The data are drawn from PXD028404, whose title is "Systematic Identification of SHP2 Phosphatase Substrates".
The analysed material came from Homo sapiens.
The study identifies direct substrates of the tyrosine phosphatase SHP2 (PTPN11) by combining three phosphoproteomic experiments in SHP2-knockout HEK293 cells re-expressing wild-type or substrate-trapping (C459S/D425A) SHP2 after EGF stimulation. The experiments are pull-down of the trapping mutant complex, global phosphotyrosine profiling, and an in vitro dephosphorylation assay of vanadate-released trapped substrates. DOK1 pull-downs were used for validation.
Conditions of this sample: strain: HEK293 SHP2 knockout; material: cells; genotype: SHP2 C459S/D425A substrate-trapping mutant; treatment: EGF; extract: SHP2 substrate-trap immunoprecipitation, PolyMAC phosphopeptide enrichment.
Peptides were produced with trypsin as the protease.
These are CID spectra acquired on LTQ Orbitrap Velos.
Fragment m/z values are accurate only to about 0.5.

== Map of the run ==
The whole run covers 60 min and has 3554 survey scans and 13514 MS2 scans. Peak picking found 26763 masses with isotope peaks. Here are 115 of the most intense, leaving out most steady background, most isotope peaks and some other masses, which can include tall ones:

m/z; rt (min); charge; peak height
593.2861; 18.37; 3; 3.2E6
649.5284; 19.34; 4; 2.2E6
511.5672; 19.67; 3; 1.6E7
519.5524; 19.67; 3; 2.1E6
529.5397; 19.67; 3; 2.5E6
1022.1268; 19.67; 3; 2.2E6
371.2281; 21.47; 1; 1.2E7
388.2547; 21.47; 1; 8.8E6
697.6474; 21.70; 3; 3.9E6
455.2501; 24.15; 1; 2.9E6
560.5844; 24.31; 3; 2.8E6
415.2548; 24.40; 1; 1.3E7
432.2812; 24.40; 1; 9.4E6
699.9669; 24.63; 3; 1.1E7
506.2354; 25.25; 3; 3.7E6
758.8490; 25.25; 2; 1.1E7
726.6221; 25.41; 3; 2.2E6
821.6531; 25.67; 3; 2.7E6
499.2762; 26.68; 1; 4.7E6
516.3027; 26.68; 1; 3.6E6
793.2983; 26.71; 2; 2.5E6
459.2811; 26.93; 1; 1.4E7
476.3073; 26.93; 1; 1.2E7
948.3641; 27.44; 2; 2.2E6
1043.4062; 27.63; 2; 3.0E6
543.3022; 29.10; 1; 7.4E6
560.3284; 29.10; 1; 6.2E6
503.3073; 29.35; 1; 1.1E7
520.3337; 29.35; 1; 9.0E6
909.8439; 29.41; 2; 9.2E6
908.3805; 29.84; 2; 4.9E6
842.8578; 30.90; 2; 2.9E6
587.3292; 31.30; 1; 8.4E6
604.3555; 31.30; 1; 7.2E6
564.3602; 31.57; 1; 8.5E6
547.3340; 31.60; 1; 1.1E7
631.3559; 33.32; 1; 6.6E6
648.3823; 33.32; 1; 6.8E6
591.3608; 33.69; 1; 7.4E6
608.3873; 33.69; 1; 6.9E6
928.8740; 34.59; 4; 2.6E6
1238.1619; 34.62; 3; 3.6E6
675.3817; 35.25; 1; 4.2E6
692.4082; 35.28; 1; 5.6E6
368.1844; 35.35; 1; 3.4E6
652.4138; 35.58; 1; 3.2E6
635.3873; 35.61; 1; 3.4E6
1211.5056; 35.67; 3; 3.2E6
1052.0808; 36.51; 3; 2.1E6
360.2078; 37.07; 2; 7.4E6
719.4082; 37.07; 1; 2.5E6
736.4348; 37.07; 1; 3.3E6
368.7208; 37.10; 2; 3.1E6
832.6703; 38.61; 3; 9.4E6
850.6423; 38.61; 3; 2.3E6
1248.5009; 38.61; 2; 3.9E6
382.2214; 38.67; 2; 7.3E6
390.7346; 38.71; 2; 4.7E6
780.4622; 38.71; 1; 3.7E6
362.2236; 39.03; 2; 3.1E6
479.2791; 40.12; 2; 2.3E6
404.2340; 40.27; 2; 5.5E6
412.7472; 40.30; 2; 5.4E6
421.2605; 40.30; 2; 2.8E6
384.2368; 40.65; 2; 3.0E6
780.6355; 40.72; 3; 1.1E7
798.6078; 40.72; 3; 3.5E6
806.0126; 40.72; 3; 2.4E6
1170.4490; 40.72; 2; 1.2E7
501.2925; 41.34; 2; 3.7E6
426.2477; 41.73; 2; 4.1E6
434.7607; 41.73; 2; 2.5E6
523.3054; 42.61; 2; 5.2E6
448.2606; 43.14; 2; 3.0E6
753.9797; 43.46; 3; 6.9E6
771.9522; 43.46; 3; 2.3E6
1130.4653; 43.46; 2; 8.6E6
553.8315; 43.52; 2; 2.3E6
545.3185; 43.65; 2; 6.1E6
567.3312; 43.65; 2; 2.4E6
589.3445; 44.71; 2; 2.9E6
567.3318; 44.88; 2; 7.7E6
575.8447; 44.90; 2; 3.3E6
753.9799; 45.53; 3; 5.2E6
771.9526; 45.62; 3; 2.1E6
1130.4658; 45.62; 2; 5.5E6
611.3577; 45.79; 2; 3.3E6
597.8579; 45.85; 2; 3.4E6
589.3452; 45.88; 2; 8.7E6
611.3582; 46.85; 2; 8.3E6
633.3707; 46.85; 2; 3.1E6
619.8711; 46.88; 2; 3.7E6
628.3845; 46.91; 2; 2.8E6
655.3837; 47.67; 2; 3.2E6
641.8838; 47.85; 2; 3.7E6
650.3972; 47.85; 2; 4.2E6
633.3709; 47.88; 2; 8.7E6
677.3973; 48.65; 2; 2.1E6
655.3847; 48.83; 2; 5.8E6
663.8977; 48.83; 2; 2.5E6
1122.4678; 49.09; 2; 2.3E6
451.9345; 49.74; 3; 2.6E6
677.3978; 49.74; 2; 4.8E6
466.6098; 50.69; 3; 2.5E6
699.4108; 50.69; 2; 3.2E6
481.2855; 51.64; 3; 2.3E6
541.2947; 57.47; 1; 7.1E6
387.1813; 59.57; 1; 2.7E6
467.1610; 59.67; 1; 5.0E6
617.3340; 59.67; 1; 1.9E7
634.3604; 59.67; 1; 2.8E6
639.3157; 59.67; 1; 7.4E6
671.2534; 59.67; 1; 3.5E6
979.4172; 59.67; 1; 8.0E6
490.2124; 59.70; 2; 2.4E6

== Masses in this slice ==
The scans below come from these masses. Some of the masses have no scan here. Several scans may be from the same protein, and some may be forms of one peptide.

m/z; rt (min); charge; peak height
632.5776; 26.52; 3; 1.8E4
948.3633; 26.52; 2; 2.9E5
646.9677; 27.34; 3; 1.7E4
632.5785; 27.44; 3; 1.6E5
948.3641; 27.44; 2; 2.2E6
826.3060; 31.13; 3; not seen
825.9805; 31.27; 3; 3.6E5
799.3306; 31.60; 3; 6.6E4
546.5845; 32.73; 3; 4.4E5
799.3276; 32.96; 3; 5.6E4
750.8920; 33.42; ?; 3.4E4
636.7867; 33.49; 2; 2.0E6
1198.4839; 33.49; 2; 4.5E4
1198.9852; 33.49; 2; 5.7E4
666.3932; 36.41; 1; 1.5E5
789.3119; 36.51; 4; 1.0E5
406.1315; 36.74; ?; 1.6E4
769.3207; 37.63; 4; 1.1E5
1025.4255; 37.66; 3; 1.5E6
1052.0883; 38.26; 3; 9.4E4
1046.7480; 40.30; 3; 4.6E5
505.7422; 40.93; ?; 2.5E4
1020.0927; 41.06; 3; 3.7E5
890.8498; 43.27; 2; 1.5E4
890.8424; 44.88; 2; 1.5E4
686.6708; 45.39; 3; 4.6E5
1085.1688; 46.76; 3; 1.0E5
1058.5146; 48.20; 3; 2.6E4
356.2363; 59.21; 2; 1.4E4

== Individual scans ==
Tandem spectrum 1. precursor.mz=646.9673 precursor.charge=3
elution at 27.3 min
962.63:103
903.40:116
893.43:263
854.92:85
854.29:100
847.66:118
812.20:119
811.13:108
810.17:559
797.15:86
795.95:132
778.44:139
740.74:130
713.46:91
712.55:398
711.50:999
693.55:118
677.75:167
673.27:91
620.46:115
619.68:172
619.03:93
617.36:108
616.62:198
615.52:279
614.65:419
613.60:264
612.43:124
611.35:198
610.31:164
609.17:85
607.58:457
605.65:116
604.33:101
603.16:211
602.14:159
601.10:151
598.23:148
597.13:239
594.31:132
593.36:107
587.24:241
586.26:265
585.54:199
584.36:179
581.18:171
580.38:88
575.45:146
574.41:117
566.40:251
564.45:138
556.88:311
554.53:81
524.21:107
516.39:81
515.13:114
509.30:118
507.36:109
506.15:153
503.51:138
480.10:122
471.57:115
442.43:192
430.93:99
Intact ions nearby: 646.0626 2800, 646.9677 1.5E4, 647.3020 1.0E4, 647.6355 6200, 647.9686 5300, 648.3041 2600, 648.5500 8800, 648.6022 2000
Hits:
1. RM[Oxidation]SDPPLS[Phospho]TM[Oxidation]PTAPGLR, fair
2. RM[Oxidation]SDPPLST[Phospho]M[Oxidation]PTAPGLR, speculative
3. RM[Oxidation]S[Phospho]DPPLSTM[Oxidation]PTAPGLR, speculative
Positional isomers that this scan does not fully resolve.
From: SH3 domain-binding protein 2 (SH3BP2, P78314)
Labelled peaks for the first candidate: 711.50 [y7] | 614.65 [parent-98^3+] | 712.55 [y7 isotope] | 442.43 [y4] | 506.15 [b4]

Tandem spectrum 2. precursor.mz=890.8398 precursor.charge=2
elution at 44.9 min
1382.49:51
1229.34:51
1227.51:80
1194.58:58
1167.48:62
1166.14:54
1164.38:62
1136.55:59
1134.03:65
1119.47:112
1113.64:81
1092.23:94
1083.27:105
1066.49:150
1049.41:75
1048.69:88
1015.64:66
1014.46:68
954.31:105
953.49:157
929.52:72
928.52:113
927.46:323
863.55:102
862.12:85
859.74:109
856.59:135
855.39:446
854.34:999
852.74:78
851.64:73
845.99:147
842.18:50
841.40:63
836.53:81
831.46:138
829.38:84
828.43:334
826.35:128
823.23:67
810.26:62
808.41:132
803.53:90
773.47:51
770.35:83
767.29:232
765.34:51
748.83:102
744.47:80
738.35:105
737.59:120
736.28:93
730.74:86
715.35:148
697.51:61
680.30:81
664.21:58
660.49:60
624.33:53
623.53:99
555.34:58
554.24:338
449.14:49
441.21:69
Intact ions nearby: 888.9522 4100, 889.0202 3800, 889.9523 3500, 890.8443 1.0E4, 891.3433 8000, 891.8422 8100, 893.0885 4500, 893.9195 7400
Hits:
1. [-17.0265]-QDVDLC[+58.0055]LVSSC[+58.0055]EY[+79.9663]K, good
From: Microtubule-associated protein 1B (MAP1B, P46821)
Labelled peaks: 854.34 [y6] | 855.39 [y6 isotope] | 554.24 [b5] | 828.43 [b7] | 927.46 [b8] | 767.29 [y5] | 953.49 [y7] | 1066.49 [y8] | 715.35 [b6] | 826.35 [y13-18^2+] | 928.52 [b8 isotope] | 954.31 [y7 isotope] | 829.38 [b7 isotope] | 680.30 [y4] | 1227.51 [y9] | 1049.41 [y8-17] | 441.21 [b4] | 1014.46 [b9] | 555.34 [b5 isotope]

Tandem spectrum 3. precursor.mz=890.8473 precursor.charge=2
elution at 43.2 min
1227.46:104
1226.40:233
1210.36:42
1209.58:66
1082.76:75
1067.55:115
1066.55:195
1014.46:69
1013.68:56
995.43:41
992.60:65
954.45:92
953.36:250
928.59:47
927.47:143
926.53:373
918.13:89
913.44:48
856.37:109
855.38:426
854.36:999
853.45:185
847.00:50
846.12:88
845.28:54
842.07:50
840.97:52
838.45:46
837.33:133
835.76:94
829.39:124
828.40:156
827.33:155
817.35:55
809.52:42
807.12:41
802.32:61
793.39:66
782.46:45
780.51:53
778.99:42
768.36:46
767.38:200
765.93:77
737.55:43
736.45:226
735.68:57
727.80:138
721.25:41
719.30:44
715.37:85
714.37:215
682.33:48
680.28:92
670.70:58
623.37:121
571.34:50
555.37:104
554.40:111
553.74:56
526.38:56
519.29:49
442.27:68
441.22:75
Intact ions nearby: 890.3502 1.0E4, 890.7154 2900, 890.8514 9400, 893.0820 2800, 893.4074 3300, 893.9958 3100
The same precursor as scan 2, but 2 min earlier. Recurring here: that scan's b7, b9, y4, y5, y6, y7, y8 and y9.
Hits:
1. [-17.0265]-QDVDLC[+58.0055]LVSSC[+58.0055]EY[+79.9663]K, good
From: Microtubule-associated protein 1B (MAP1B, P46821)
Labelled peaks: 854.36 [y6] | 855.38 [y6 isotope] | 953.36 [y7] | 767.38 [y5] | 1066.55 [y8] | 828.40 [b7] | 837.33 [y6-17] | 1067.55 [y8 isotope] | 554.40 [b5] | 1227.46 [y9] | 954.45 [y7 isotope] | 680.28 [y4] | 715.37 [b6] | 441.22 [b4] | 1014.46 [b9] | 1209.58 [y9-18] | 526.38 [a5] | 519.29 [y3] | 768.36 [y5 isotope] | 838.45 [y6-17 isotope]

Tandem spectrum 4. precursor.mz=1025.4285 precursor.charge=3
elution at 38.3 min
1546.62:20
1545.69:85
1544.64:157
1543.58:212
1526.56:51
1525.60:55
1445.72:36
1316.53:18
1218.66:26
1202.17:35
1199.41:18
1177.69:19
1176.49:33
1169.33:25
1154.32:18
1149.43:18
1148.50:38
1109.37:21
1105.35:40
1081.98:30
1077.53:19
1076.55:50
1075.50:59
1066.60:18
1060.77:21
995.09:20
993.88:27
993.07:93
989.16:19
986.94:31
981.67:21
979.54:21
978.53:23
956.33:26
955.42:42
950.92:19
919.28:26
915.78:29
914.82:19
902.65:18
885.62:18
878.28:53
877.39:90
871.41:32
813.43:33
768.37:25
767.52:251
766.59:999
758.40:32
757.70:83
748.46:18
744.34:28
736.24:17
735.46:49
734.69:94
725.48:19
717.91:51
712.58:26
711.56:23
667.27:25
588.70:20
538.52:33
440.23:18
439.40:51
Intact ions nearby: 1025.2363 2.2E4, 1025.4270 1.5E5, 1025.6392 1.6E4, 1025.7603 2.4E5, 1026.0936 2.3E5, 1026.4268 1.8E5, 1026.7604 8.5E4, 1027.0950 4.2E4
Hits:
1. YSLADQTSGDQS[+79.9663]PLPPC[+58.0055]TPTPPC[+58.0055]AEM[+15.9949]R, tentative
2. YS[+79.9663]LADQTSGDQSPLPPC[+58.0055]TPTPPC[+58.0055]AEM[+15.9949]R, speculative
3. YSLADQTS[+79.9663]GDQSPLPPC[+58.0055]TPTPPC[+58.0055]AEM[+15.9949]R, speculative
4. YSLADQT[+79.9663]SGDQSPLPPC[+58.0055]TPTPPC[+58.0055]AEM[+15.9949]R, speculative
Positional isomers that this scan does not fully resolve.
From: Tyrosine-protein phosphatase non-receptor type 11 (PTPN11, Q06124)
Labelled peaks for the first candidate: 766.59 [y13^2+] | 1543.58 [b14] | 1544.64 [b14 isotope] | 993.07 [parent-98^3+] | 877.39 [y7] | 757.70 [y13-18^2+ or y13-17^2+] | 1075.50 [y9] | 1525.60 [b14-18] | 878.28 [y7 isotope] | 717.91 [y12^2+] | 439.40 [y7^2+] | 1526.56 [b14-18 isotope] | 1445.72 [b14-98] | 1176.49 [y10] | 871.41 [y15^2+] | 978.53 [y8] | 1177.69 [y10 isotope]

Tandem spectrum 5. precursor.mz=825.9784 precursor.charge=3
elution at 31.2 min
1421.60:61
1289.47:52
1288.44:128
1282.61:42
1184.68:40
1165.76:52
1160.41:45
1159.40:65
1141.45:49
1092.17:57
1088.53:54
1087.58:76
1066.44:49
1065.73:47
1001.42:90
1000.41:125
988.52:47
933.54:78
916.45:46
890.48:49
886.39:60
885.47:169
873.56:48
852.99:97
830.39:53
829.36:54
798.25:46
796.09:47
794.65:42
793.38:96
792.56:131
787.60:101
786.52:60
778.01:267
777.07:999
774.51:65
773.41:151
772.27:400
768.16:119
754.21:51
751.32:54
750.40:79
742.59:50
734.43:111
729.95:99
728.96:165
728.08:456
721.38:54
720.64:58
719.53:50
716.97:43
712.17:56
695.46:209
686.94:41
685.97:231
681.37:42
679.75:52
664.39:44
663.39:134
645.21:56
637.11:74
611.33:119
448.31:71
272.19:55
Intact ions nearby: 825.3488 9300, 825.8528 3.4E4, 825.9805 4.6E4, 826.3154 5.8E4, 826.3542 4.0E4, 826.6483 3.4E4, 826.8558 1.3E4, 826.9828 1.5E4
Hits:
1. TPQASTY[+79.9663]SY[+79.9663]ETSDLC[+58.0055]YTAEK, tentative
2. T[+79.9663]PQASTY[+79.9663]SYETSDLC[+58.0055]YTAEK, speculative
3. T[+79.9663]PQAS[+79.9663]TYSYETSDLC[+58.0055]YTAEK, speculative
4. TPQAS[+79.9663]TY[+79.9663]SYETSDLC[+58.0055]YTAEK, speculative
Positional isomers that this scan does not fully resolve.
From: Microtubule-associated protein 1B (MAP1B, P46821), if the peptide is right
Labelled peaks for the first candidate: 772.27 [y6] | 695.46 [b11^2+] | 885.47 [y7] | 773.41 [y6 isotope] | 1288.44 [b10] | 1000.41 [y8] | 611.33 [y5] | 852.99 [b14^2+] | 1001.42 [y8 isotope] | 933.54 [b15^2+] | 1087.58 [y9] | 448.31 [y4] | 1159.40 [b9] | 886.39 [y7 isotope] | 829.36 [b7] | 1088.53 [y9 isotope] | 1289.47 [b10 isotope] | 1066.44 [y17-18^2+] | 1141.45 [b9-18] | 916.45 [b8] | 1160.41 [b9 isotope]

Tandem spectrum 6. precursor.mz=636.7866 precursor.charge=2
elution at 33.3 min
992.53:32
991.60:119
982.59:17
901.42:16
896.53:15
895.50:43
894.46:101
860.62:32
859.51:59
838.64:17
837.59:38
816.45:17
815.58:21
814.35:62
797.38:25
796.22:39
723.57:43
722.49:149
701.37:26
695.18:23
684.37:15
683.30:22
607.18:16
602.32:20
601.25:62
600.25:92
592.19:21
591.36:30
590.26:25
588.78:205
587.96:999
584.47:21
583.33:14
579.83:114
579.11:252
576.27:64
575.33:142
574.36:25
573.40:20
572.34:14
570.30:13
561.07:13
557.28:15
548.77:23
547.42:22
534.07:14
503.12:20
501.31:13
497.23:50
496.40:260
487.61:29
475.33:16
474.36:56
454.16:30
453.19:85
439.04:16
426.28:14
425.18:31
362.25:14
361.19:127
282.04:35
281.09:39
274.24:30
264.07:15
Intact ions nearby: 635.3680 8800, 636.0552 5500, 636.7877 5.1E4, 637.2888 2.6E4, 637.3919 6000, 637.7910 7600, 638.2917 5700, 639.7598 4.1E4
Hits:
1. S[Phospho]NPGDFTLSVR, firm
From: Tyrosine-protein phosphatase non-receptor type 11 (PTPN11, Q06124)
Labelled peaks: 587.96 [parent-98^2+] | 496.40 [y9^2+] | 722.49 [y6] | 575.33 [y5] | 361.19 [y3] | 991.60 [y9] | 894.46 [y8] | 600.25 [b6-98] | 453.19 [b5-98] | 576.27 [y5 isotope] | 814.35 [b8-98] | 474.36 [y4] | 723.57 [y6 isotope] | 895.50 [y8 isotope] | 281.09 [b3-98] | 837.59 [y7] | 282.04 [b2] | 992.53 [y9 isotope] | 454.16 [b5-98 isotope] | 274.24 [y2] | 701.37 [b7-98] | 838.64 [y7 isotope] | 901.42 [b9-98] | 475.33 [y4 isotope] | 362.25 [y3 isotope]

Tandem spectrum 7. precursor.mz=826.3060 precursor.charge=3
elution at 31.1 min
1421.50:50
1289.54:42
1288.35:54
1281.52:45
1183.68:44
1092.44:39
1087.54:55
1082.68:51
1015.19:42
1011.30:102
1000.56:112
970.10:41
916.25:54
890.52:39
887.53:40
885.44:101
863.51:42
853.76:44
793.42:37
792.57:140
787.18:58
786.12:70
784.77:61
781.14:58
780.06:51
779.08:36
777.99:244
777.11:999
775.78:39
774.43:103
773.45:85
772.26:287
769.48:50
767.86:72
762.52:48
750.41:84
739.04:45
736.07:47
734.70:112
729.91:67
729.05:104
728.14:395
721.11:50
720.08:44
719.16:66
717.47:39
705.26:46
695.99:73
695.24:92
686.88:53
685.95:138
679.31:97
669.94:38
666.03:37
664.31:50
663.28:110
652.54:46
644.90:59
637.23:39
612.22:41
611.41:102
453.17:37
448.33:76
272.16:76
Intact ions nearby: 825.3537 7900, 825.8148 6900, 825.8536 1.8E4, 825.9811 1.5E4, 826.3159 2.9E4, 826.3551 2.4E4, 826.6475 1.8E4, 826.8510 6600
Hits:
1. TPQASTY[+79.9663]SY[+79.9663]ETSDLC[+58.0055]YTAEK at M+1, speculative
2. T[+79.9663]PQASTY[+79.9663]SYETSDLC[+58.0055]YTAEK at M+1, speculative
3. T[+79.9663]PQASTYSY[+79.9663]ETSDLC[+58.0055]YTAEK at M+1, speculative
4. TPQAS[+79.9663]TY[+79.9663]SYETSDLC[+58.0055]YTAEK at M+1, speculative
Positional isomers that this scan does not fully resolve.
From: Microtubule-associated protein 1B (MAP1B, P46821), if the peptide is right
Labelled peaks for the first candidate: 1000.56 [y8] | 611.41 [y5] | 885.44 [y7] | 695.24 [b11^2+] | 448.33 [y4] | 644.90 [b10^2+] | 1087.54 [y9] | 1288.35 [b10] | 1289.54 [b10 isotope] | 612.22 [y5 isotope]

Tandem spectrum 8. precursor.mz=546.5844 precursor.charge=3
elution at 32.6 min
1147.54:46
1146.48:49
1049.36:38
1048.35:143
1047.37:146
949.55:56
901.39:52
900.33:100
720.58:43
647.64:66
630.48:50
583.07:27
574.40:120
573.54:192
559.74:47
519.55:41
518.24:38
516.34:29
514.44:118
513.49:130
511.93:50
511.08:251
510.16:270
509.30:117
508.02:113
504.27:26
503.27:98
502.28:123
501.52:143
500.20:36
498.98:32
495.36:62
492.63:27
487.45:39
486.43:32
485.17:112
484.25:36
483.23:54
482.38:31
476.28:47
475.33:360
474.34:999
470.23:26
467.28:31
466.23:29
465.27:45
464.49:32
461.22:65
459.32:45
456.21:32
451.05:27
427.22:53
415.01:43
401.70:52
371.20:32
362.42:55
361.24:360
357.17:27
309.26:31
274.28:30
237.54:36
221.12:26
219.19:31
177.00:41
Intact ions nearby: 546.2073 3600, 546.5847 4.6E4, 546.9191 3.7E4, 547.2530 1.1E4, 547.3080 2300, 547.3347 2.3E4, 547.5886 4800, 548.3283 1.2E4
Hits:
1. ESQS[Phospho]HPGDFVLSVR, fair
2. ES[Phospho]QSHPGDFVLSVR, speculative
Positional isomers that this scan does not fully resolve.
From: Tyrosine-protein phosphatase non-receptor type 11 (PTPN11, Q06124)
Labelled peaks for the first candidate: 474.34 [y4] | 361.24 [y3] | 475.33 [y4 isotope] | 573.54 [y5] | 1047.37 [b9-18] | 900.33 [b8-18] | 362.42 [y3 isotope] | 901.39 [b8-18 isotope] | 1146.48 [b10-18] | 720.58 [y6] | 274.28 [y2]

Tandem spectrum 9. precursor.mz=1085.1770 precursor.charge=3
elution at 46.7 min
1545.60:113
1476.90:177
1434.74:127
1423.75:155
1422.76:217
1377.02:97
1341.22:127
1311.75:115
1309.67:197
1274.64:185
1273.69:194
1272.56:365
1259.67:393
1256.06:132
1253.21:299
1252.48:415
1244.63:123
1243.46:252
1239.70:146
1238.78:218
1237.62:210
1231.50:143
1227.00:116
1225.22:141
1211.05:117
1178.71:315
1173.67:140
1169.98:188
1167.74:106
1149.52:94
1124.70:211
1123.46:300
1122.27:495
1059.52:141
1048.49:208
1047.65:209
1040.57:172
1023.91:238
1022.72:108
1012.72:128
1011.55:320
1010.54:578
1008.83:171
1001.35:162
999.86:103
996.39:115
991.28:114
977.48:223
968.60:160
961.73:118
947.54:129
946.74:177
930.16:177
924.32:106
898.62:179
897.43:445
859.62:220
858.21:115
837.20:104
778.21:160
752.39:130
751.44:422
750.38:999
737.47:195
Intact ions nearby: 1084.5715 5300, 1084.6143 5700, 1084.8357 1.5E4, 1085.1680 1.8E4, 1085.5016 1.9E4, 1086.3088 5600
Hits:
1. VVLHDGDPNEPVSDY[Phospho]IN[Deamidated]ANIIM[Oxidation]PEFETK, speculative
2. VVLHDGDPNEPVSDY[Phospho]INAN[Deamidated]IIM[Oxidation]PEFETK, speculative
3. VVLHDGDPN[Deamidated]EPVSDY[Phospho]INANIIM[Oxidation]PEFETK, speculative
4. VVLHDGDPNEPVSDY[Phospho]INANIIM[Oxidation]PEFETK at M+1, speculative
The extra dalton could be deamidation or an isotope peak.
From: Tyrosine-protein phosphatase non-receptor type 11 (PTPN11, Q06124)
Labelled peaks for the first candidate: 750.38 [y6] | 1010.54 [y8] | 1122.27 [b20^2+] | 897.43 [y7] | 751.44 [y6 isotope] | 1252.48 [b22^2+] | 1259.67 [y21^2+] | 1272.56 [b12] | 1011.55 [y8 isotope] | 859.62 [b15^2+] | 1237.62 [y10] | 1273.69 [b12 isotope] | 898.62 [y7 isotope] | 1059.52 [b10-17] | 1211.05 [y20^2+]

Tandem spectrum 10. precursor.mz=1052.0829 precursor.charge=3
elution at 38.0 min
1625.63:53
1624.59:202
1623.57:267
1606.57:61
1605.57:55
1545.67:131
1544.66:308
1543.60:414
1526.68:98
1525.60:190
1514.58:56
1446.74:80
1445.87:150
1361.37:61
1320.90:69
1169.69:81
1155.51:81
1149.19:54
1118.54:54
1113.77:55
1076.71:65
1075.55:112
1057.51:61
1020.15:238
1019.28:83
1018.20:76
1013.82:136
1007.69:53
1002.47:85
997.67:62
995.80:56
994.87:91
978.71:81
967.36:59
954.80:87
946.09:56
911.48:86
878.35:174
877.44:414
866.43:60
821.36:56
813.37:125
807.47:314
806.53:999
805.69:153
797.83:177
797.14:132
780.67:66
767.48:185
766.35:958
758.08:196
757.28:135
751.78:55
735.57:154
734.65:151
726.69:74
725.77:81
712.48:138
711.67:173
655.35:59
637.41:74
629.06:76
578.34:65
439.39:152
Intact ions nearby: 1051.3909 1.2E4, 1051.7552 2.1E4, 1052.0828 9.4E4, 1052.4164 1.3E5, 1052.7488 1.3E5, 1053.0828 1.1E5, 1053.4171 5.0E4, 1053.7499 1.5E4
Hits:
1. YSLADQTSGDQS[+79.9663]PLPPC[+58.0055]T[+79.9663]PTPPC[+58.0055]AEM[+15.9949]R, speculative
2. YSLADQTSGDQS[+79.9663]PLPPC[+58.0055]TPT[+79.9663]PPC[+58.0055]AEM[+15.9949]R, speculative
3. YS[+79.9663]LADQTSGDQSPLPPC[+58.0055]T[+79.9663]PTPPC[+58.0055]AEM[+15.9949]R, speculative
4. YSLADQTS[+79.9663]GDQSPLPPC[+58.0055]T[+79.9663]PTPPC[+58.0055]AEM[+15.9949]R, speculative
Positional isomers that this scan does not fully resolve.
From: Tyrosine-protein phosphatase non-receptor type 11 (PTPN11, Q06124), if the peptide is right
Labelled peaks for the first candidate: 806.53 [y13^2+] | 1543.60 [b14] | 877.44 [y7] | 1544.66 [b14 isotope] | 1525.60 [b14-18] | 878.35 [y7 isotope] | 439.39 [y7^2+] | 757.28 [y13-98^2+] | 1075.55 [y9] | 1526.68 [b14-18 isotope] | 994.87 [y16^2+] | 911.48 [y15^2+] | 1076.71 [y9 isotope] | 1057.51 [y9-18] | 866.43 [b8] | 946.09 [y16-98^2+] | 1514.58 [y12]

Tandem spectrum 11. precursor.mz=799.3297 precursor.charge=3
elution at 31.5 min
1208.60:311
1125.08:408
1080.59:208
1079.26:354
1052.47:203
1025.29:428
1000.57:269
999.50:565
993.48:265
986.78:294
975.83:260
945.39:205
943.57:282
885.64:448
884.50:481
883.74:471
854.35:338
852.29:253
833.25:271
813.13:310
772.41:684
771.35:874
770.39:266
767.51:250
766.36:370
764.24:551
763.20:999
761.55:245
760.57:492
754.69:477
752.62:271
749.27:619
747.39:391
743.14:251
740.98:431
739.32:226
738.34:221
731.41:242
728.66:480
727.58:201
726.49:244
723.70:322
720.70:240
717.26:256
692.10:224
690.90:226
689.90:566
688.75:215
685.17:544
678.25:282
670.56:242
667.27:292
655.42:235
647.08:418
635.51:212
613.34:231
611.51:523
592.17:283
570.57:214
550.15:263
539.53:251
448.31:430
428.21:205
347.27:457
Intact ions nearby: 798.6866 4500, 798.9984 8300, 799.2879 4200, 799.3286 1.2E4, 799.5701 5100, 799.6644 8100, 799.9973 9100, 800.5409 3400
Hits:
1. TPQASTYS[+79.9663]YETSDLC[+58.0055]YTAEK, speculative
2. TPQASTY[+79.9663]SYETSDLC[+58.0055]YTAEK, speculative
3. TPQASTYSY[+79.9663]ETSDLC[+58.0055]YTAEK, speculative
4. T[+79.9663]PQASTYSYETSDLC[+58.0055]YTAEK, speculative
Positional isomers that this scan does not fully resolve.
From: Microtubule-associated protein 1B (MAP1B, P46821), if the peptide is right
Labelled peaks for the first candidate: 749.27 [b7] | 689.90 [b12-18^2+] | 611.51 [y5] | 884.50 [b15-18^2+] | 347.27 [y3] | 740.98 [y12^2+] | 448.31 [y4] | 1025.29 [b17^2+] | 747.39 [b13-18^2+] | 1208.60 [b10] | 813.13 [b14^2+] | 731.41 [b7-18] | 655.42 [b11^2+]

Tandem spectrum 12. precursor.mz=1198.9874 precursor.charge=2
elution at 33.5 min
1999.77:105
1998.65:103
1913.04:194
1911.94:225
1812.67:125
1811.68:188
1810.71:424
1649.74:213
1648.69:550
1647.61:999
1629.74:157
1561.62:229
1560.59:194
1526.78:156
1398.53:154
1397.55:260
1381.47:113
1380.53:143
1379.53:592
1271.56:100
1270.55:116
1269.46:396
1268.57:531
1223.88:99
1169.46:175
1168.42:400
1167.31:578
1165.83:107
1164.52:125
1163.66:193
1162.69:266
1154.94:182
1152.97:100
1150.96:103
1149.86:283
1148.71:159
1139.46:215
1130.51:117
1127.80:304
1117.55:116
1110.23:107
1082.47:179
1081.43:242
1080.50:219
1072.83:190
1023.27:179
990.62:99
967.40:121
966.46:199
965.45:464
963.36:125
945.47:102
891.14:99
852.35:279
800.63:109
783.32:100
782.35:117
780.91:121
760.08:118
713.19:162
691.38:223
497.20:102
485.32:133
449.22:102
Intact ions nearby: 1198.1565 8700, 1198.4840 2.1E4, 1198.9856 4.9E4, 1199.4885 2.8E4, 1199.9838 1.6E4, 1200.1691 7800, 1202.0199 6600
Hits:
1. TPQASTYSYETSDLC[+58.0055]Y[+79.9663]TAEK at M+1, good
From: Microtubule-associated protein 1B (MAP1B, P46821)
Labelled peaks: 1647.61 [y13] | 1379.53 [y11-18] | 1167.31 [y9] | 1648.69 [y13 isotope] | 1268.57 [y10] | 965.45 [y7] | 1810.71 [y14] | 1168.42 [y9 isotope] | 1269.46 [y10 isotope] | 852.35 [y6] | 1397.55 [y11] | 1561.62 [y12 isotope] | 691.38 [y5] | 1080.50 [y8] | 966.46 [y7 isotope] | 1560.59 [y12] | 1811.68 [y14 isotope] | 1629.74 [y13-18] | 1526.78 [b14-18] | 1398.53 [y11 isotope] | 485.32 [b5] | 780.91 [y12^2+]

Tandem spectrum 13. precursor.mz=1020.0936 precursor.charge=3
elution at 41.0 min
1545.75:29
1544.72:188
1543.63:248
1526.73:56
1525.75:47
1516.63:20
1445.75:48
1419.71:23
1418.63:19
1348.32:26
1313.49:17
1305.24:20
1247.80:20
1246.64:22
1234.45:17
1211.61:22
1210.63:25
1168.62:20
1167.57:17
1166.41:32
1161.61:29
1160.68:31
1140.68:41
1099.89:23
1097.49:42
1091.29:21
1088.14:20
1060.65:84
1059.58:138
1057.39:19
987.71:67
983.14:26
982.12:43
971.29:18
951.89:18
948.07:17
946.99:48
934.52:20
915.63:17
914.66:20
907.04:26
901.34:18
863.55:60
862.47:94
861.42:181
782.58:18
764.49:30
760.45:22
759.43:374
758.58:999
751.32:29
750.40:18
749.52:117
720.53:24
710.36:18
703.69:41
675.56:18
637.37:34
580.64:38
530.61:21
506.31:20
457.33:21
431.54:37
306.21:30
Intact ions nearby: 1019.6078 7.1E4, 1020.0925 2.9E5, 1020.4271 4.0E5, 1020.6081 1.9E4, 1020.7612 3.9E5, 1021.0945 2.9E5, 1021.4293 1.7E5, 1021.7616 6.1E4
Hits:
1. YSLADQTSGDQS[+79.9663]PLPPC[+58.0055]TPTPPC[+58.0055]AEMR, fair
2. YSLADQTS[+79.9663]GDQSPLPPC[+58.0055]TPTPPC[+58.0055]AEMR, speculative
Positional isomers that this scan does not fully resolve.
From: Tyrosine-protein phosphatase non-receptor type 11 (PTPN11, Q06124)
Labelled peaks for the first candidate: 758.58 [y13^2+] | 1543.63 [b14] | 1544.72 [b14 isotope] | 861.42 [y7] | 1059.58 [y9] | 749.52 [y13-18^2+] | 862.47 [y7 isotope] | 1060.65 [y9 isotope] | 1526.73 [b14-17] | 1445.75 [b14-98] | 946.99 [y16^2+] | 1525.75 [b14-18] | 1140.68 [y20^2+] | 1166.41 [b11] | 1160.68 [y10] | 764.49 [y6] | 306.21 [y2] | 1348.32 [y24^2+] | 1088.14 [y19-18^2+] | 1167.57 [b11 isotope]

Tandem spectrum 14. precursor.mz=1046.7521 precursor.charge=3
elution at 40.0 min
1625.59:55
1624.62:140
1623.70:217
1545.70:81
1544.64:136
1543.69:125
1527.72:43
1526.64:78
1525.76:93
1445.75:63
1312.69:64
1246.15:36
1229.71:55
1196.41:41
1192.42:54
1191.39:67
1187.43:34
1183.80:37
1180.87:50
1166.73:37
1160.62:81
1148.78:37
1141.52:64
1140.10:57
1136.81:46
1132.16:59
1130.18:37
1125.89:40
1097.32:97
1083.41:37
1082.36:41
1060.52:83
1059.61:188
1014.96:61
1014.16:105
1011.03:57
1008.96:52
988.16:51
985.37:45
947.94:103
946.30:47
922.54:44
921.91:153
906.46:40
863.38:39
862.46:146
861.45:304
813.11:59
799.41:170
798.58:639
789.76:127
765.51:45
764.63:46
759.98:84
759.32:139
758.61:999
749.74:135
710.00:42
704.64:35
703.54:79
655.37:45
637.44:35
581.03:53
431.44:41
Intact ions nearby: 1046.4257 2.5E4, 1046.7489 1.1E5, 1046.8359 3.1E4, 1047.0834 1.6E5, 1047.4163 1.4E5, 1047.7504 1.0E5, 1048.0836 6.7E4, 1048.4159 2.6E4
Hits:
1. Y[+79.9663]SLADQTSGDQSPLPPC[+58.0055]T[+79.9663]PTPPC[+58.0055]AEMR, speculative
2. YSLADQTSGDQS[+79.9663]PLPPC[+58.0055]T[+79.9663]PTPPC[+58.0055]AEMR, speculative
3. YS[+79.9663]LADQTSGDQSPLPPC[+58.0055]T[+79.9663]PTPPC[+58.0055]AEMR, speculative
Positional isomers that this scan does not fully resolve.
From: Tyrosine-protein phosphatase non-receptor type 11 (PTPN11, Q06124), if the peptide is right
Labelled peaks for the first candidate: 758.61 [b6] | 798.58 [y13^2+] | 861.45 [y7] | 1623.70 [b15-17] | 1059.61 [y9] | 862.46 [y7 isotope] | 1624.62 [b15-17 isotope] | 1544.64 [b14 isotope] | 749.74 [y13-98^2+ or y12^2+] | 789.76 [y13-18^2+ or y13-17^2+] | 1543.69 [b14] | 1014.16 [parent-98^3+] | 1097.32 [y19^2+] | 1525.76 [b14-18] | 1060.52 [y9 isotope] | 1526.64 [b14-18 isotope] | 1191.39 [y21^2+] | 1312.69 [y23^2+] | 1011.03 [y17^2+] | 946.30 [b8] | 985.37 [b9-18] | 431.44 [y7^2+]

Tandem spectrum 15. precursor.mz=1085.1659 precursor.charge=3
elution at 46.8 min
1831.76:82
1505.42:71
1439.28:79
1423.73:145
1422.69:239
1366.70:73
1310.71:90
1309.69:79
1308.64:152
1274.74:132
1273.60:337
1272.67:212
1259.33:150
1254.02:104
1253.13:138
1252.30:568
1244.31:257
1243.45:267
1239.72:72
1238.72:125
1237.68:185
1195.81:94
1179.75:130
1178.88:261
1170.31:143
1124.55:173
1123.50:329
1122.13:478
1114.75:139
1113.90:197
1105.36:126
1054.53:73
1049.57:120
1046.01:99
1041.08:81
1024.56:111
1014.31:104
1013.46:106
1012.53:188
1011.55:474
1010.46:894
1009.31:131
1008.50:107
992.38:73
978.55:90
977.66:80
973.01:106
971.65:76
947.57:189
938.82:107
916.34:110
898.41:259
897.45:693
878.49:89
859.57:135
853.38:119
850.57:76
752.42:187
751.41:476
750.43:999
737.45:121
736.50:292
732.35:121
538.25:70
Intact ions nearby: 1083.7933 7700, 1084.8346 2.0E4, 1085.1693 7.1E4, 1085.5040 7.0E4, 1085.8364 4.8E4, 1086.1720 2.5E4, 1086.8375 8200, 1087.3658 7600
Hits:
1. VVLHDGDPNEPVSDY[Phospho]INANIIM[Oxidation]PEFETK at M+1, speculative
2. VVLHDGDPNEPVSDY[Phospho]INAN[Deamidated]IIM[Oxidation]PEFETK, speculative
3. VVLHDGDPN[Deamidated]EPVSDY[Phospho]INANIIM[Oxidation]PEFETK, speculative
4. VVLHDGDPNEPVSDY[Phospho]IN[Deamidated]ANIIM[Oxidation]PEFETK, speculative
The extra dalton could be deamidation or an isotope peak.
From: Tyrosine-protein phosphatase non-receptor type 11 (PTPN11, Q06124)
Labelled peaks for the first candidate: 750.43 [y6] | 1010.46 [y8] | 897.45 [y7] | 1252.30 [b22^2+] | 1122.13 [b20^2+] | 751.41 [y6 isotope] | 1011.55 [y8 isotope] | 1123.50 [y9] | 736.50 [b7] | 1178.88 [b21^2+] | 898.41 [y7 isotope] | 1422.69 [y12] | 1272.67 [b12] | 947.57 [b9 or y15^2+] | 1237.68 [y10] | 1124.55 [y9 isotope] | 1308.64 [y11] | 1259.33 [y21^2+] | 1423.73 [y12 isotope] | 859.57 [b15^2+] | 1238.72 [y10 isotope] | 732.35 [y6-18] | 737.45 [b7 isotope] | 916.34 [b16^2+] | 1008.50 [b18^2+] | 973.01 [b17^2+] | 1309.69 [y11 isotope] | 850.57 [b15-18^2+] | 992.38 [y8-18]

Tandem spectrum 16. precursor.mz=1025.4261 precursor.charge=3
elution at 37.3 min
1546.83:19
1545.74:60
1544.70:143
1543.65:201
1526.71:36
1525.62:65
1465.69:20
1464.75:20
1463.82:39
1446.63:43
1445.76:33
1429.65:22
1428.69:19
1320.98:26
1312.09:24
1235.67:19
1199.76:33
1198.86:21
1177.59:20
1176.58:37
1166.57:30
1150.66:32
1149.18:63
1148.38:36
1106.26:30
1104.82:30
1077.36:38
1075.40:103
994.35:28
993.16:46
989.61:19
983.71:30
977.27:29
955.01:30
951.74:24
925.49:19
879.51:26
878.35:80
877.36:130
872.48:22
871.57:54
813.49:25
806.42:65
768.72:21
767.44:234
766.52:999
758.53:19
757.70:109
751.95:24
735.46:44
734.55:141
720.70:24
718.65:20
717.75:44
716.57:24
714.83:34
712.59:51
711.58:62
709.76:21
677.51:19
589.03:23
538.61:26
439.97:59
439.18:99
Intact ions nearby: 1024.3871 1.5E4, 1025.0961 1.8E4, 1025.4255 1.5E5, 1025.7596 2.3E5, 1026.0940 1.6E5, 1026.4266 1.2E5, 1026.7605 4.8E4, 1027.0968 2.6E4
Hits:
1. YSLADQTSGDQS[+79.9663]PLPPC[+58.0055]TPTPPC[+58.0055]AEM[+15.9949]R, good
From: Tyrosine-protein phosphatase non-receptor type 11 (PTPN11, Q06124)
Labelled peaks: 766.52 [y13^2+] | 1543.65 [b14] | 1544.70 [b14 isotope] | 877.36 [y7] | 757.70 [y13-18^2+ or y13-17^2+] | 1075.40 [y9] | 439.18 [y7^2+] | 878.35 [y7 isotope] | 1525.62 [b14-18] | 871.57 [y15^2+] | 1176.58 [y10] | 1526.71 [b14-18 isotope] | 1445.76 [b14-98] | 955.01 [y16^2+] | 1166.57 [b11] | 1177.59 [y10 isotope] | 1235.67 [b12-98]

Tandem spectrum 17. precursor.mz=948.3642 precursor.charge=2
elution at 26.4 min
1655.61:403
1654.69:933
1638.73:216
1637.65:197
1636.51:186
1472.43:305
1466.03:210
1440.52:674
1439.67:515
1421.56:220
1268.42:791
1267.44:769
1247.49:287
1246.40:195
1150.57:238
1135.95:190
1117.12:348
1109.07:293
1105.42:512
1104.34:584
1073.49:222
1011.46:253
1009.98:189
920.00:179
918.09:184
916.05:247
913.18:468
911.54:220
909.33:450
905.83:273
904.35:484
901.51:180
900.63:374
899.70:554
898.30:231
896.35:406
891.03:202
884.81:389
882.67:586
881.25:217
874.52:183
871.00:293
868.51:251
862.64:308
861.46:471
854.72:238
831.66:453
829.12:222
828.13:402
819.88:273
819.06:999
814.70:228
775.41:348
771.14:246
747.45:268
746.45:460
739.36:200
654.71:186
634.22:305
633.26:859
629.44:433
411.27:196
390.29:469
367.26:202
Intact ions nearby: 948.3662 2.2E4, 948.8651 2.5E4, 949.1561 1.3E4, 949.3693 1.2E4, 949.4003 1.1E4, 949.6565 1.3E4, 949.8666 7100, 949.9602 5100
Hits:
1. IQNTGDYY[Phospho]DLY[Phospho]GGEK, firm
From: Tyrosine-protein phosphatase non-receptor type 11 (PTPN11, Q06124)
Labelled peaks: 1654.69 [y13] | 633.26 [y5] | 1267.44 [y9] | 1104.34 [y8] | 1439.67 [y11] | 1105.42 [y8 isotope] | 861.46 [y7] | 390.29 [y4] | 746.45 [y6] | 629.44 [b6] | 1655.61 [y13 isotope] | 828.13 [y13^2+] | 775.41 [b7-17] | 862.64 [y7 isotope] | 634.22 [y5 isotope] | 747.45 [y6 isotope] | 771.14 [y12^2+] | 1150.57 [b9] | 1421.56 [y11-18]

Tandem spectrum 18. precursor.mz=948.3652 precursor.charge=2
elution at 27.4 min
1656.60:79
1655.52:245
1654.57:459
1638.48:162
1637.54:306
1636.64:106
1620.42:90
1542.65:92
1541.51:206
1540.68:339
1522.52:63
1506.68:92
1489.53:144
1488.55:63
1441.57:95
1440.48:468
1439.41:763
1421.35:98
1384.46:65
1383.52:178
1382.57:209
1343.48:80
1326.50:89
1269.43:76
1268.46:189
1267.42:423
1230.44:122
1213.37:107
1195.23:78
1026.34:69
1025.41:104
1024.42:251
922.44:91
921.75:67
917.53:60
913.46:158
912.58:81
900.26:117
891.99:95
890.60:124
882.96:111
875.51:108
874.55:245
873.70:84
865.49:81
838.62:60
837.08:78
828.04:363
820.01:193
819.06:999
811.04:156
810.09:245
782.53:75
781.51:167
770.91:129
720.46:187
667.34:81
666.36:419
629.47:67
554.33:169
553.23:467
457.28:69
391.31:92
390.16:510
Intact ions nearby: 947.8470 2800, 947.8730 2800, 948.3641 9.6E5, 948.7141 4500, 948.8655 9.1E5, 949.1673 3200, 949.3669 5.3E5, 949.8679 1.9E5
Same precursor as scan 17. A modification may sit on another residue here, which would move the fragments between the two sites. Recurring here: scan 17's b6, y4, y9, y11, y12^2+, y13 and y13^2+.
Hits:
1. IQNTGDY[Phospho]Y[Phospho]DLYGGEK, firm
From: Tyrosine-protein phosphatase non-receptor type 11 (PTPN11, Q06124)
Labelled peaks: 1439.41 [y11] | 390.16 [y4] | 1440.48 [y11 isotope] | 553.23 [y5] | 1654.57 [y13] | 1267.42 [y9] | 666.36 [y6] | 828.04 [y13^2+] | 1540.68 [y12] | 1637.54 [y13-17] | 1024.42 [y8] | 1655.52 [y13 isotope] | 1382.57 [y10] | 1541.51 [y12 isotope] | 1268.46 [y9 isotope] | 720.46 [y11^2+] | 1383.52 [y10 isotope] | 554.33 [y5 isotope] | 781.51 [y7] | 1638.48 [y13-17 isotope] | 1489.53 [b11-17] | 770.91 [y12^2+] | 1230.44 [b9] | 882.96 [y14-18^2+] | 1213.37 [b9-17] | 1636.64 [y13-18] | 1025.41 [y8 isotope] | 891.99 [y14^2+] | 1506.68 [b11] | 1326.50 [b10-17] | 667.34 [y6 isotope] | 1343.48 [b10] | 782.53 [y7 isotope] | 457.28 [b4] | 629.47 [b6] | 1488.55 [b11-18] | 1522.52 [y12-18]

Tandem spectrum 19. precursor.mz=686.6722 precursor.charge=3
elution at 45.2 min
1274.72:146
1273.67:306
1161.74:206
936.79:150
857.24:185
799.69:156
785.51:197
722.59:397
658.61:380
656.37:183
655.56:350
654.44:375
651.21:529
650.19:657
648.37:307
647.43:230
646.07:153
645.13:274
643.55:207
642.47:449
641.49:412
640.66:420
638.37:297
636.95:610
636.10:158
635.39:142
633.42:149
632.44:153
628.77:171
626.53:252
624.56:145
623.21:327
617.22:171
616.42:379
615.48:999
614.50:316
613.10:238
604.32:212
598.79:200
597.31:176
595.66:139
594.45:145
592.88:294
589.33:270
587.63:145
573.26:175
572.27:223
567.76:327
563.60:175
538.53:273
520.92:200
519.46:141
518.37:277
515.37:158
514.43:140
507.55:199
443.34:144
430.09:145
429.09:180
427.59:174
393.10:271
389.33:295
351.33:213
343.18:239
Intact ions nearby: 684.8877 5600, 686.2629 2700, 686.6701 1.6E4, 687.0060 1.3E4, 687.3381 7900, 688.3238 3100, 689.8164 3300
Hits:
1. [Gln->pyro-Glu]-QVS[Phospho]ASELHTSGILGPETLR, tentative
2. [Gln->pyro-Glu]-QVSAS[Phospho]ELHTSGILGPETLR, tentative
Positional isomers that this scan does not fully resolve.
From: Epiplakin (EPPK1, P58107)
Labelled peaks for the first candidate: 615.48 [y5] | 640.66 [y12^2+] | 722.59 [b14^2+] | 616.42 [y5 isotope] | 654.44 [parent-98^3+] | 1273.67 [b12] | 389.33 [y3] | 518.37 [y4] | 645.13 [b13-98^2+] | 351.33 [b4-98] | 785.51 [y7] | 1274.72 [b12 isotope]

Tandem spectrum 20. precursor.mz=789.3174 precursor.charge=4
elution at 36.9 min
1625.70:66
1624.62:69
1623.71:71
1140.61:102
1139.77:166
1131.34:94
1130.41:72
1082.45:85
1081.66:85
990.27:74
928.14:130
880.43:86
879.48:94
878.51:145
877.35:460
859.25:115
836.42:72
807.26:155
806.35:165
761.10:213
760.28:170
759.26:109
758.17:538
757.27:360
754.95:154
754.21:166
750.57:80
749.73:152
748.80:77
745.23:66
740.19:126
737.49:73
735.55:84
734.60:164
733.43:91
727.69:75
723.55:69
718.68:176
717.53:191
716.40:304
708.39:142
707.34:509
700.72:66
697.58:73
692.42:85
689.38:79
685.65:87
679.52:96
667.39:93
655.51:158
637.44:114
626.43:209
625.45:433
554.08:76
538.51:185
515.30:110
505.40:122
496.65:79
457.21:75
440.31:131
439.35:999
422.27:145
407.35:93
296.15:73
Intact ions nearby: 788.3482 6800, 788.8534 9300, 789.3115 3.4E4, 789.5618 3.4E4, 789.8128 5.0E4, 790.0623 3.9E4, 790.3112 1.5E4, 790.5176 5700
Hits:
1. YS[+79.9663]LADQTSGDQSPLPPC[+58.0055]T[+79.9663]PTPPC[+58.0055]AEM[+15.9949]R, speculative
2. Y[+79.9663]SLADQTSGDQSPLPPC[+58.0055]T[+79.9663]PTPPC[+58.0055]AEM[+15.9949]R, speculative
3. YSLADQTSGDQS[+79.9663]PLPPC[+58.0055]T[+79.9663]PTPPC[+58.0055]AEM[+15.9949]R, speculative
4. Y[+79.9663]SLADQTSGDQS[+79.9663]PLPPC[+58.0055]TPTPPC[+58.0055]AEM[+15.9949]R, speculative
Positional isomers that this scan does not fully resolve.
From: Tyrosine-protein phosphatase non-receptor type 11 (PTPN11, Q06124), if the peptide is right
Labelled peaks for the first candidate: 439.35 [y7^2+] | 758.17 [b6] | 877.35 [y7] | 757.27 [y13-98^2+] | 538.51 [y9^2+] | 806.35 [y13^2+] | 878.51 [y7 isotope] | 740.19 [b6-18] | 859.25 [b7] | 515.30 [b4] | 759.26 [b6 isotope] | 1130.41 [b20-18^2+] | 1623.71 [b15-17] | 1624.62 [b15-17 isotope] | 723.55 [b14-98^2+]

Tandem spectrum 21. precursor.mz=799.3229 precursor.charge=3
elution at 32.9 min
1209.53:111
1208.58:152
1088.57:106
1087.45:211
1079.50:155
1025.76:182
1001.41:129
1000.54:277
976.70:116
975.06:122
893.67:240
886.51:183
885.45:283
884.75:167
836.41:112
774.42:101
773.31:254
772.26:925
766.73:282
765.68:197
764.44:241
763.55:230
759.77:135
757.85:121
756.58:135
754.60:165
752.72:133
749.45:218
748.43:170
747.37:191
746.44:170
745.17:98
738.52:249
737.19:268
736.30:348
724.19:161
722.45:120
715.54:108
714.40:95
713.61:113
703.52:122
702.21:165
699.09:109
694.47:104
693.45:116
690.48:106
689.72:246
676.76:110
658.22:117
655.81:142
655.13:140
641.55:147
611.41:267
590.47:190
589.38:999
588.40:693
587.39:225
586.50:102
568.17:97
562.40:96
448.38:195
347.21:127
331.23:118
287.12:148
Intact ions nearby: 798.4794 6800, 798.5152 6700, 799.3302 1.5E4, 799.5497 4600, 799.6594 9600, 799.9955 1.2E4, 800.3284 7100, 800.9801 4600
Hits:
1. TPQASTYSY[+79.9663]ETSDLC[+58.0055]YTAEK, fair
2. TPQASTY[+79.9663]SYETSDLC[+58.0055]YTAEK, speculative
3. TPQASTYS[+79.9663]YETSDLC[+58.0055]YTAEK, speculative
Positional isomers that this scan does not fully resolve.
From: Microtubule-associated protein 1B (MAP1B, P46821)
Labelled peaks for the first candidate: 772.26 [y6] | 885.45 [y7] | 1000.54 [y8] | 611.41 [y5] | 773.31 [y6 isotope] | 893.67 [b15^2+] | 749.45 [b7] | 1087.45 [y9] | 448.38 [y4] | 886.51 [y7 isotope] | 1025.76 [b17^2+] | 1079.50 [b9] | 1208.58 [b10] | 756.58 [b13^2+] | 1001.41 [y8 isotope] | 347.21 [y3] | 975.06 [b16^2+] | 836.41 [b8] | 1209.53 [b10 isotope] | 699.09 [b12^2+] | 1088.57 [y9 isotope]

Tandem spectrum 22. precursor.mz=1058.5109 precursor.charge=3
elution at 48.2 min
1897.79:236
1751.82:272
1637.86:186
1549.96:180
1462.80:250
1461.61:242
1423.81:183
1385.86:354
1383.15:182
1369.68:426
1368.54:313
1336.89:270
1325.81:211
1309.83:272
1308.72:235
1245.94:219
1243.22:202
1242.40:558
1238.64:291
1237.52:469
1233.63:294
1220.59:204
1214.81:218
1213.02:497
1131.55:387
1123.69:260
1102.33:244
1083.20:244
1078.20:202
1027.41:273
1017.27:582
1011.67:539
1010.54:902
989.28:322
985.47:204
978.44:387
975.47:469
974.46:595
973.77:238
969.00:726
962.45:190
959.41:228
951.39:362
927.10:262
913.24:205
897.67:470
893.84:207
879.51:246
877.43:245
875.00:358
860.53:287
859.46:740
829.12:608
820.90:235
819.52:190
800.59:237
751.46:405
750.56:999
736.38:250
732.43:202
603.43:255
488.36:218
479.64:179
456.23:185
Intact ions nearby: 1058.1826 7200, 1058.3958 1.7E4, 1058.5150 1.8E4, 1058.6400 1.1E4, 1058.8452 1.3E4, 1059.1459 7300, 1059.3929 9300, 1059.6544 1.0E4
Hits:
1. VVLHDGDPNEPVSDYIN[Deamidated]ANIIM[Oxidation]PEFETK, fair
2. VVLHDGDPNEPVSDYINAN[Deamidated]IIM[Oxidation]PEFETK, speculative
Positional isomers that this scan does not fully resolve.
From: Tyrosine-protein phosphatase non-receptor type 11 (PTPN11, Q06124), if the peptide is right
Labelled peaks for the first candidate: 750.56 [y6] | 1010.54 [y8] | 969.00 [b18^2+] | 1017.27 [b19-18^2+] | 1011.67 [y8 isotope] | 1213.02 [b22^2+] | 897.67 [y7] | 1237.52 [y10] | 751.46 [y6 isotope] | 951.39 [y16^2+] | 1238.64 [y10 isotope] | 1123.69 [y9] | 603.43 [b6-18] | 736.38 [b7] | 879.51 [y7-18] | 1308.72 [y11] | 1325.81 [b24^2+] | 1220.59 [y10-17] | 732.43 [y6-18] | 819.52 [b15^2+] | 1637.86 [b15] | 1423.81 [y12]

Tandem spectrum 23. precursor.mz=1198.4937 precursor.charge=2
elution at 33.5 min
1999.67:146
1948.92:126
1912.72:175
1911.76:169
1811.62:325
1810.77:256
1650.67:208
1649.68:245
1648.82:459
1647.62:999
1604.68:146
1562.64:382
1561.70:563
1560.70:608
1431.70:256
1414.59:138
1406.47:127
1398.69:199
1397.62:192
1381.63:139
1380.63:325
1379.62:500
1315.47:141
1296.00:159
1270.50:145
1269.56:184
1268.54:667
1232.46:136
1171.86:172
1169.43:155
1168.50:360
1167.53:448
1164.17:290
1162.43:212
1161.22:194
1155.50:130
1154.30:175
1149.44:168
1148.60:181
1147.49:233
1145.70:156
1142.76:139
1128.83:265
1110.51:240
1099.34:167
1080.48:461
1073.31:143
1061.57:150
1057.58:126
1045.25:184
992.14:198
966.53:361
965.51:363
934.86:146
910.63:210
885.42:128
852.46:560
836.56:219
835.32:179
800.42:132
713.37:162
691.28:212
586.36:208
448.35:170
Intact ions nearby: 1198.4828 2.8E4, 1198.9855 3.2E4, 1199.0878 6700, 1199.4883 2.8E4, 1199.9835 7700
Hits:
1. TPQASTYSYETSDLC[+58.0055]Y[+79.9663]TAEK, good
From: Microtubule-associated protein 1B (MAP1B, P46821)
Labelled peaks: 1647.62 [y13] | 1268.54 [y10] | 1560.70 [y12] | 1561.70 [y12 isotope] | 852.46 [y6] | 1080.48 [y8] | 1167.53 [y9] | 965.51 [y7] | 1168.50 [y9 isotope] | 1811.62 [y14 isotope] | 1431.70 [b13] | 1810.77 [y14] | 1110.51 [b10-18] | 836.56 [b8] | 691.28 [y5] | 586.36 [b6] | 1398.69 [y11 isotope] | 1397.62 [y11] | 1269.56 [y10 isotope] | 835.32 [y6-17] | 1912.72 [y15 isotope] | 448.35 [y4] | 1911.76 [y15] | 1414.59 [b13-17] | 1948.92 [b16]

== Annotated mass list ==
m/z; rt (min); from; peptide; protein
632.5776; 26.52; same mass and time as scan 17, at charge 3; IQNTGDYY[Phospho]DLY[Phospho]GGEK; PTPN11
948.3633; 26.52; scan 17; IQNTGDYY[Phospho]DLY[Phospho]GGEK; PTPN11
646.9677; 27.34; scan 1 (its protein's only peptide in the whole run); RM[Oxidation]SDPPLS[Phospho]TM[Oxidation]PTAPGLR (site uncertain); SH3BP2 (rests on one peptide)
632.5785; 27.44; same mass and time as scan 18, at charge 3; IQNTGDY[Phospho]Y[Phospho]DLYGGEK; PTPN11
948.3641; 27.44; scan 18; IQNTGDY[Phospho]Y[Phospho]DLYGGEK; PTPN11
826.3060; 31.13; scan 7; TPQASTY[+79.9663]SY[+79.9663]ETSDLC[+58.0055]YTAEK at M+1 (only a guess); MAP1B, if the peptide is right
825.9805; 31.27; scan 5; TPQASTY[+79.9663]SY[+79.9663]ETSDLC[+58.0055]YTAEK (uncertain); MAP1B, if the peptide is right
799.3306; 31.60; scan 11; TPQASTYS[+79.9663]YETSDLC[+58.0055]YTAEK (only a guess); MAP1B, if the peptide is right
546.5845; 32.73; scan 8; ESQS[Phospho]HPGDFVLSVR (site uncertain); PTPN11
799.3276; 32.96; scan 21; TPQASTYSY[+79.9663]ETSDLC[+58.0055]YTAEK (site uncertain); MAP1B
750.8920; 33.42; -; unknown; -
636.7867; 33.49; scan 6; S[Phospho]NPGDFTLSVR; PTPN11
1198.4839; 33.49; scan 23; TPQASTYSYETSDLC[+58.0055]Y[+79.9663]TAEK; MAP1B
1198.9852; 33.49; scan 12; TPQASTYSYETSDLC[+58.0055]Y[+79.9663]TAEK at M+1; MAP1B
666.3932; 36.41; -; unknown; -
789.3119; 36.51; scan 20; YS[+79.9663]LADQTSGDQSPLPPC[+58.0055]T[+79.9663]PTPPC[+58.0055]AEM[+15.9949]R (only a guess); PTPN11, if the peptide is right
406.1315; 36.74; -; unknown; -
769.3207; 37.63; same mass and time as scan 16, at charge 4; YSLADQTSGDQS[+79.9663]PLPPC[+58.0055]TPTPPC[+58.0055]AEM[+15.9949]R; PTPN11
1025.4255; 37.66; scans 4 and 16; YSLADQTSGDQS[+79.9663]PLPPC[+58.0055]TPTPPC[+58.0055]AEM[+15.9949]R; PTPN11
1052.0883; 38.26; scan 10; YSLADQTSGDQS[+79.9663]PLPPC[+58.0055]T[+79.9663]PTPPC[+58.0055]AEM[+15.9949]R (only a guess); PTPN11, if the peptide is right
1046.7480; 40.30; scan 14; Y[+79.9663]SLADQTSGDQSPLPPC[+58.0055]T[+79.9663]PTPPC[+58.0055]AEMR (only a guess); PTPN11, if the peptide is right
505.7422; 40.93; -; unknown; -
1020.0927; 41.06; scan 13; YSLADQTSGDQS[+79.9663]PLPPC[+58.0055]TPTPPC[+58.0055]AEMR (site uncertain); PTPN11
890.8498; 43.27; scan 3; [-17.0265]-QDVDLC[+58.0055]LVSSC[+58.0055]EY[+79.9663]K; MAP1B
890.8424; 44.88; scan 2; [-17.0265]-QDVDLC[+58.0055]LVSSC[+58.0055]EY[+79.9663]K; MAP1B
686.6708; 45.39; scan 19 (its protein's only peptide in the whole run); [Gln->pyro-Glu]-QVS[Phospho]ASELHTSGILGPETLR (site uncertain); EPPK1 (rests on one peptide)
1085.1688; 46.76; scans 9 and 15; VVLHDGDPNEPVSDY[Phospho]INANIIM[Oxidation]PEFETK at M+1 (uncertain); PTPN11
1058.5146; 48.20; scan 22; VVLHDGDPNEPVSDYIN[Deamidated]ANIIM[Oxidation]PEFETK (uncertain); PTPN11, if the peptide is right
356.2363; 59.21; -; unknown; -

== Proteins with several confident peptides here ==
- Scans 2, 3, 12, 21 and 23: 2 peptides of Microtubule-associated protein 1B (MAP1B, P46821). These scans cover residues 2051-2070 and 2078-2091 of its 2468 residues. Scans 5, 7 and 11 may belong here too.
- Scans 4, 6, 8, 9, 13, 15, 16, 17 and 18: 5 peptides of Tyrosine-protein phosphatase non-receptor type 11 (PTPN11, Q06124). These scans cover residues 36-46, 56-70, 139-152, 290-317 and 547-573 of its 593 residues. Scans 10, 14, 20 and 22 may belong here too.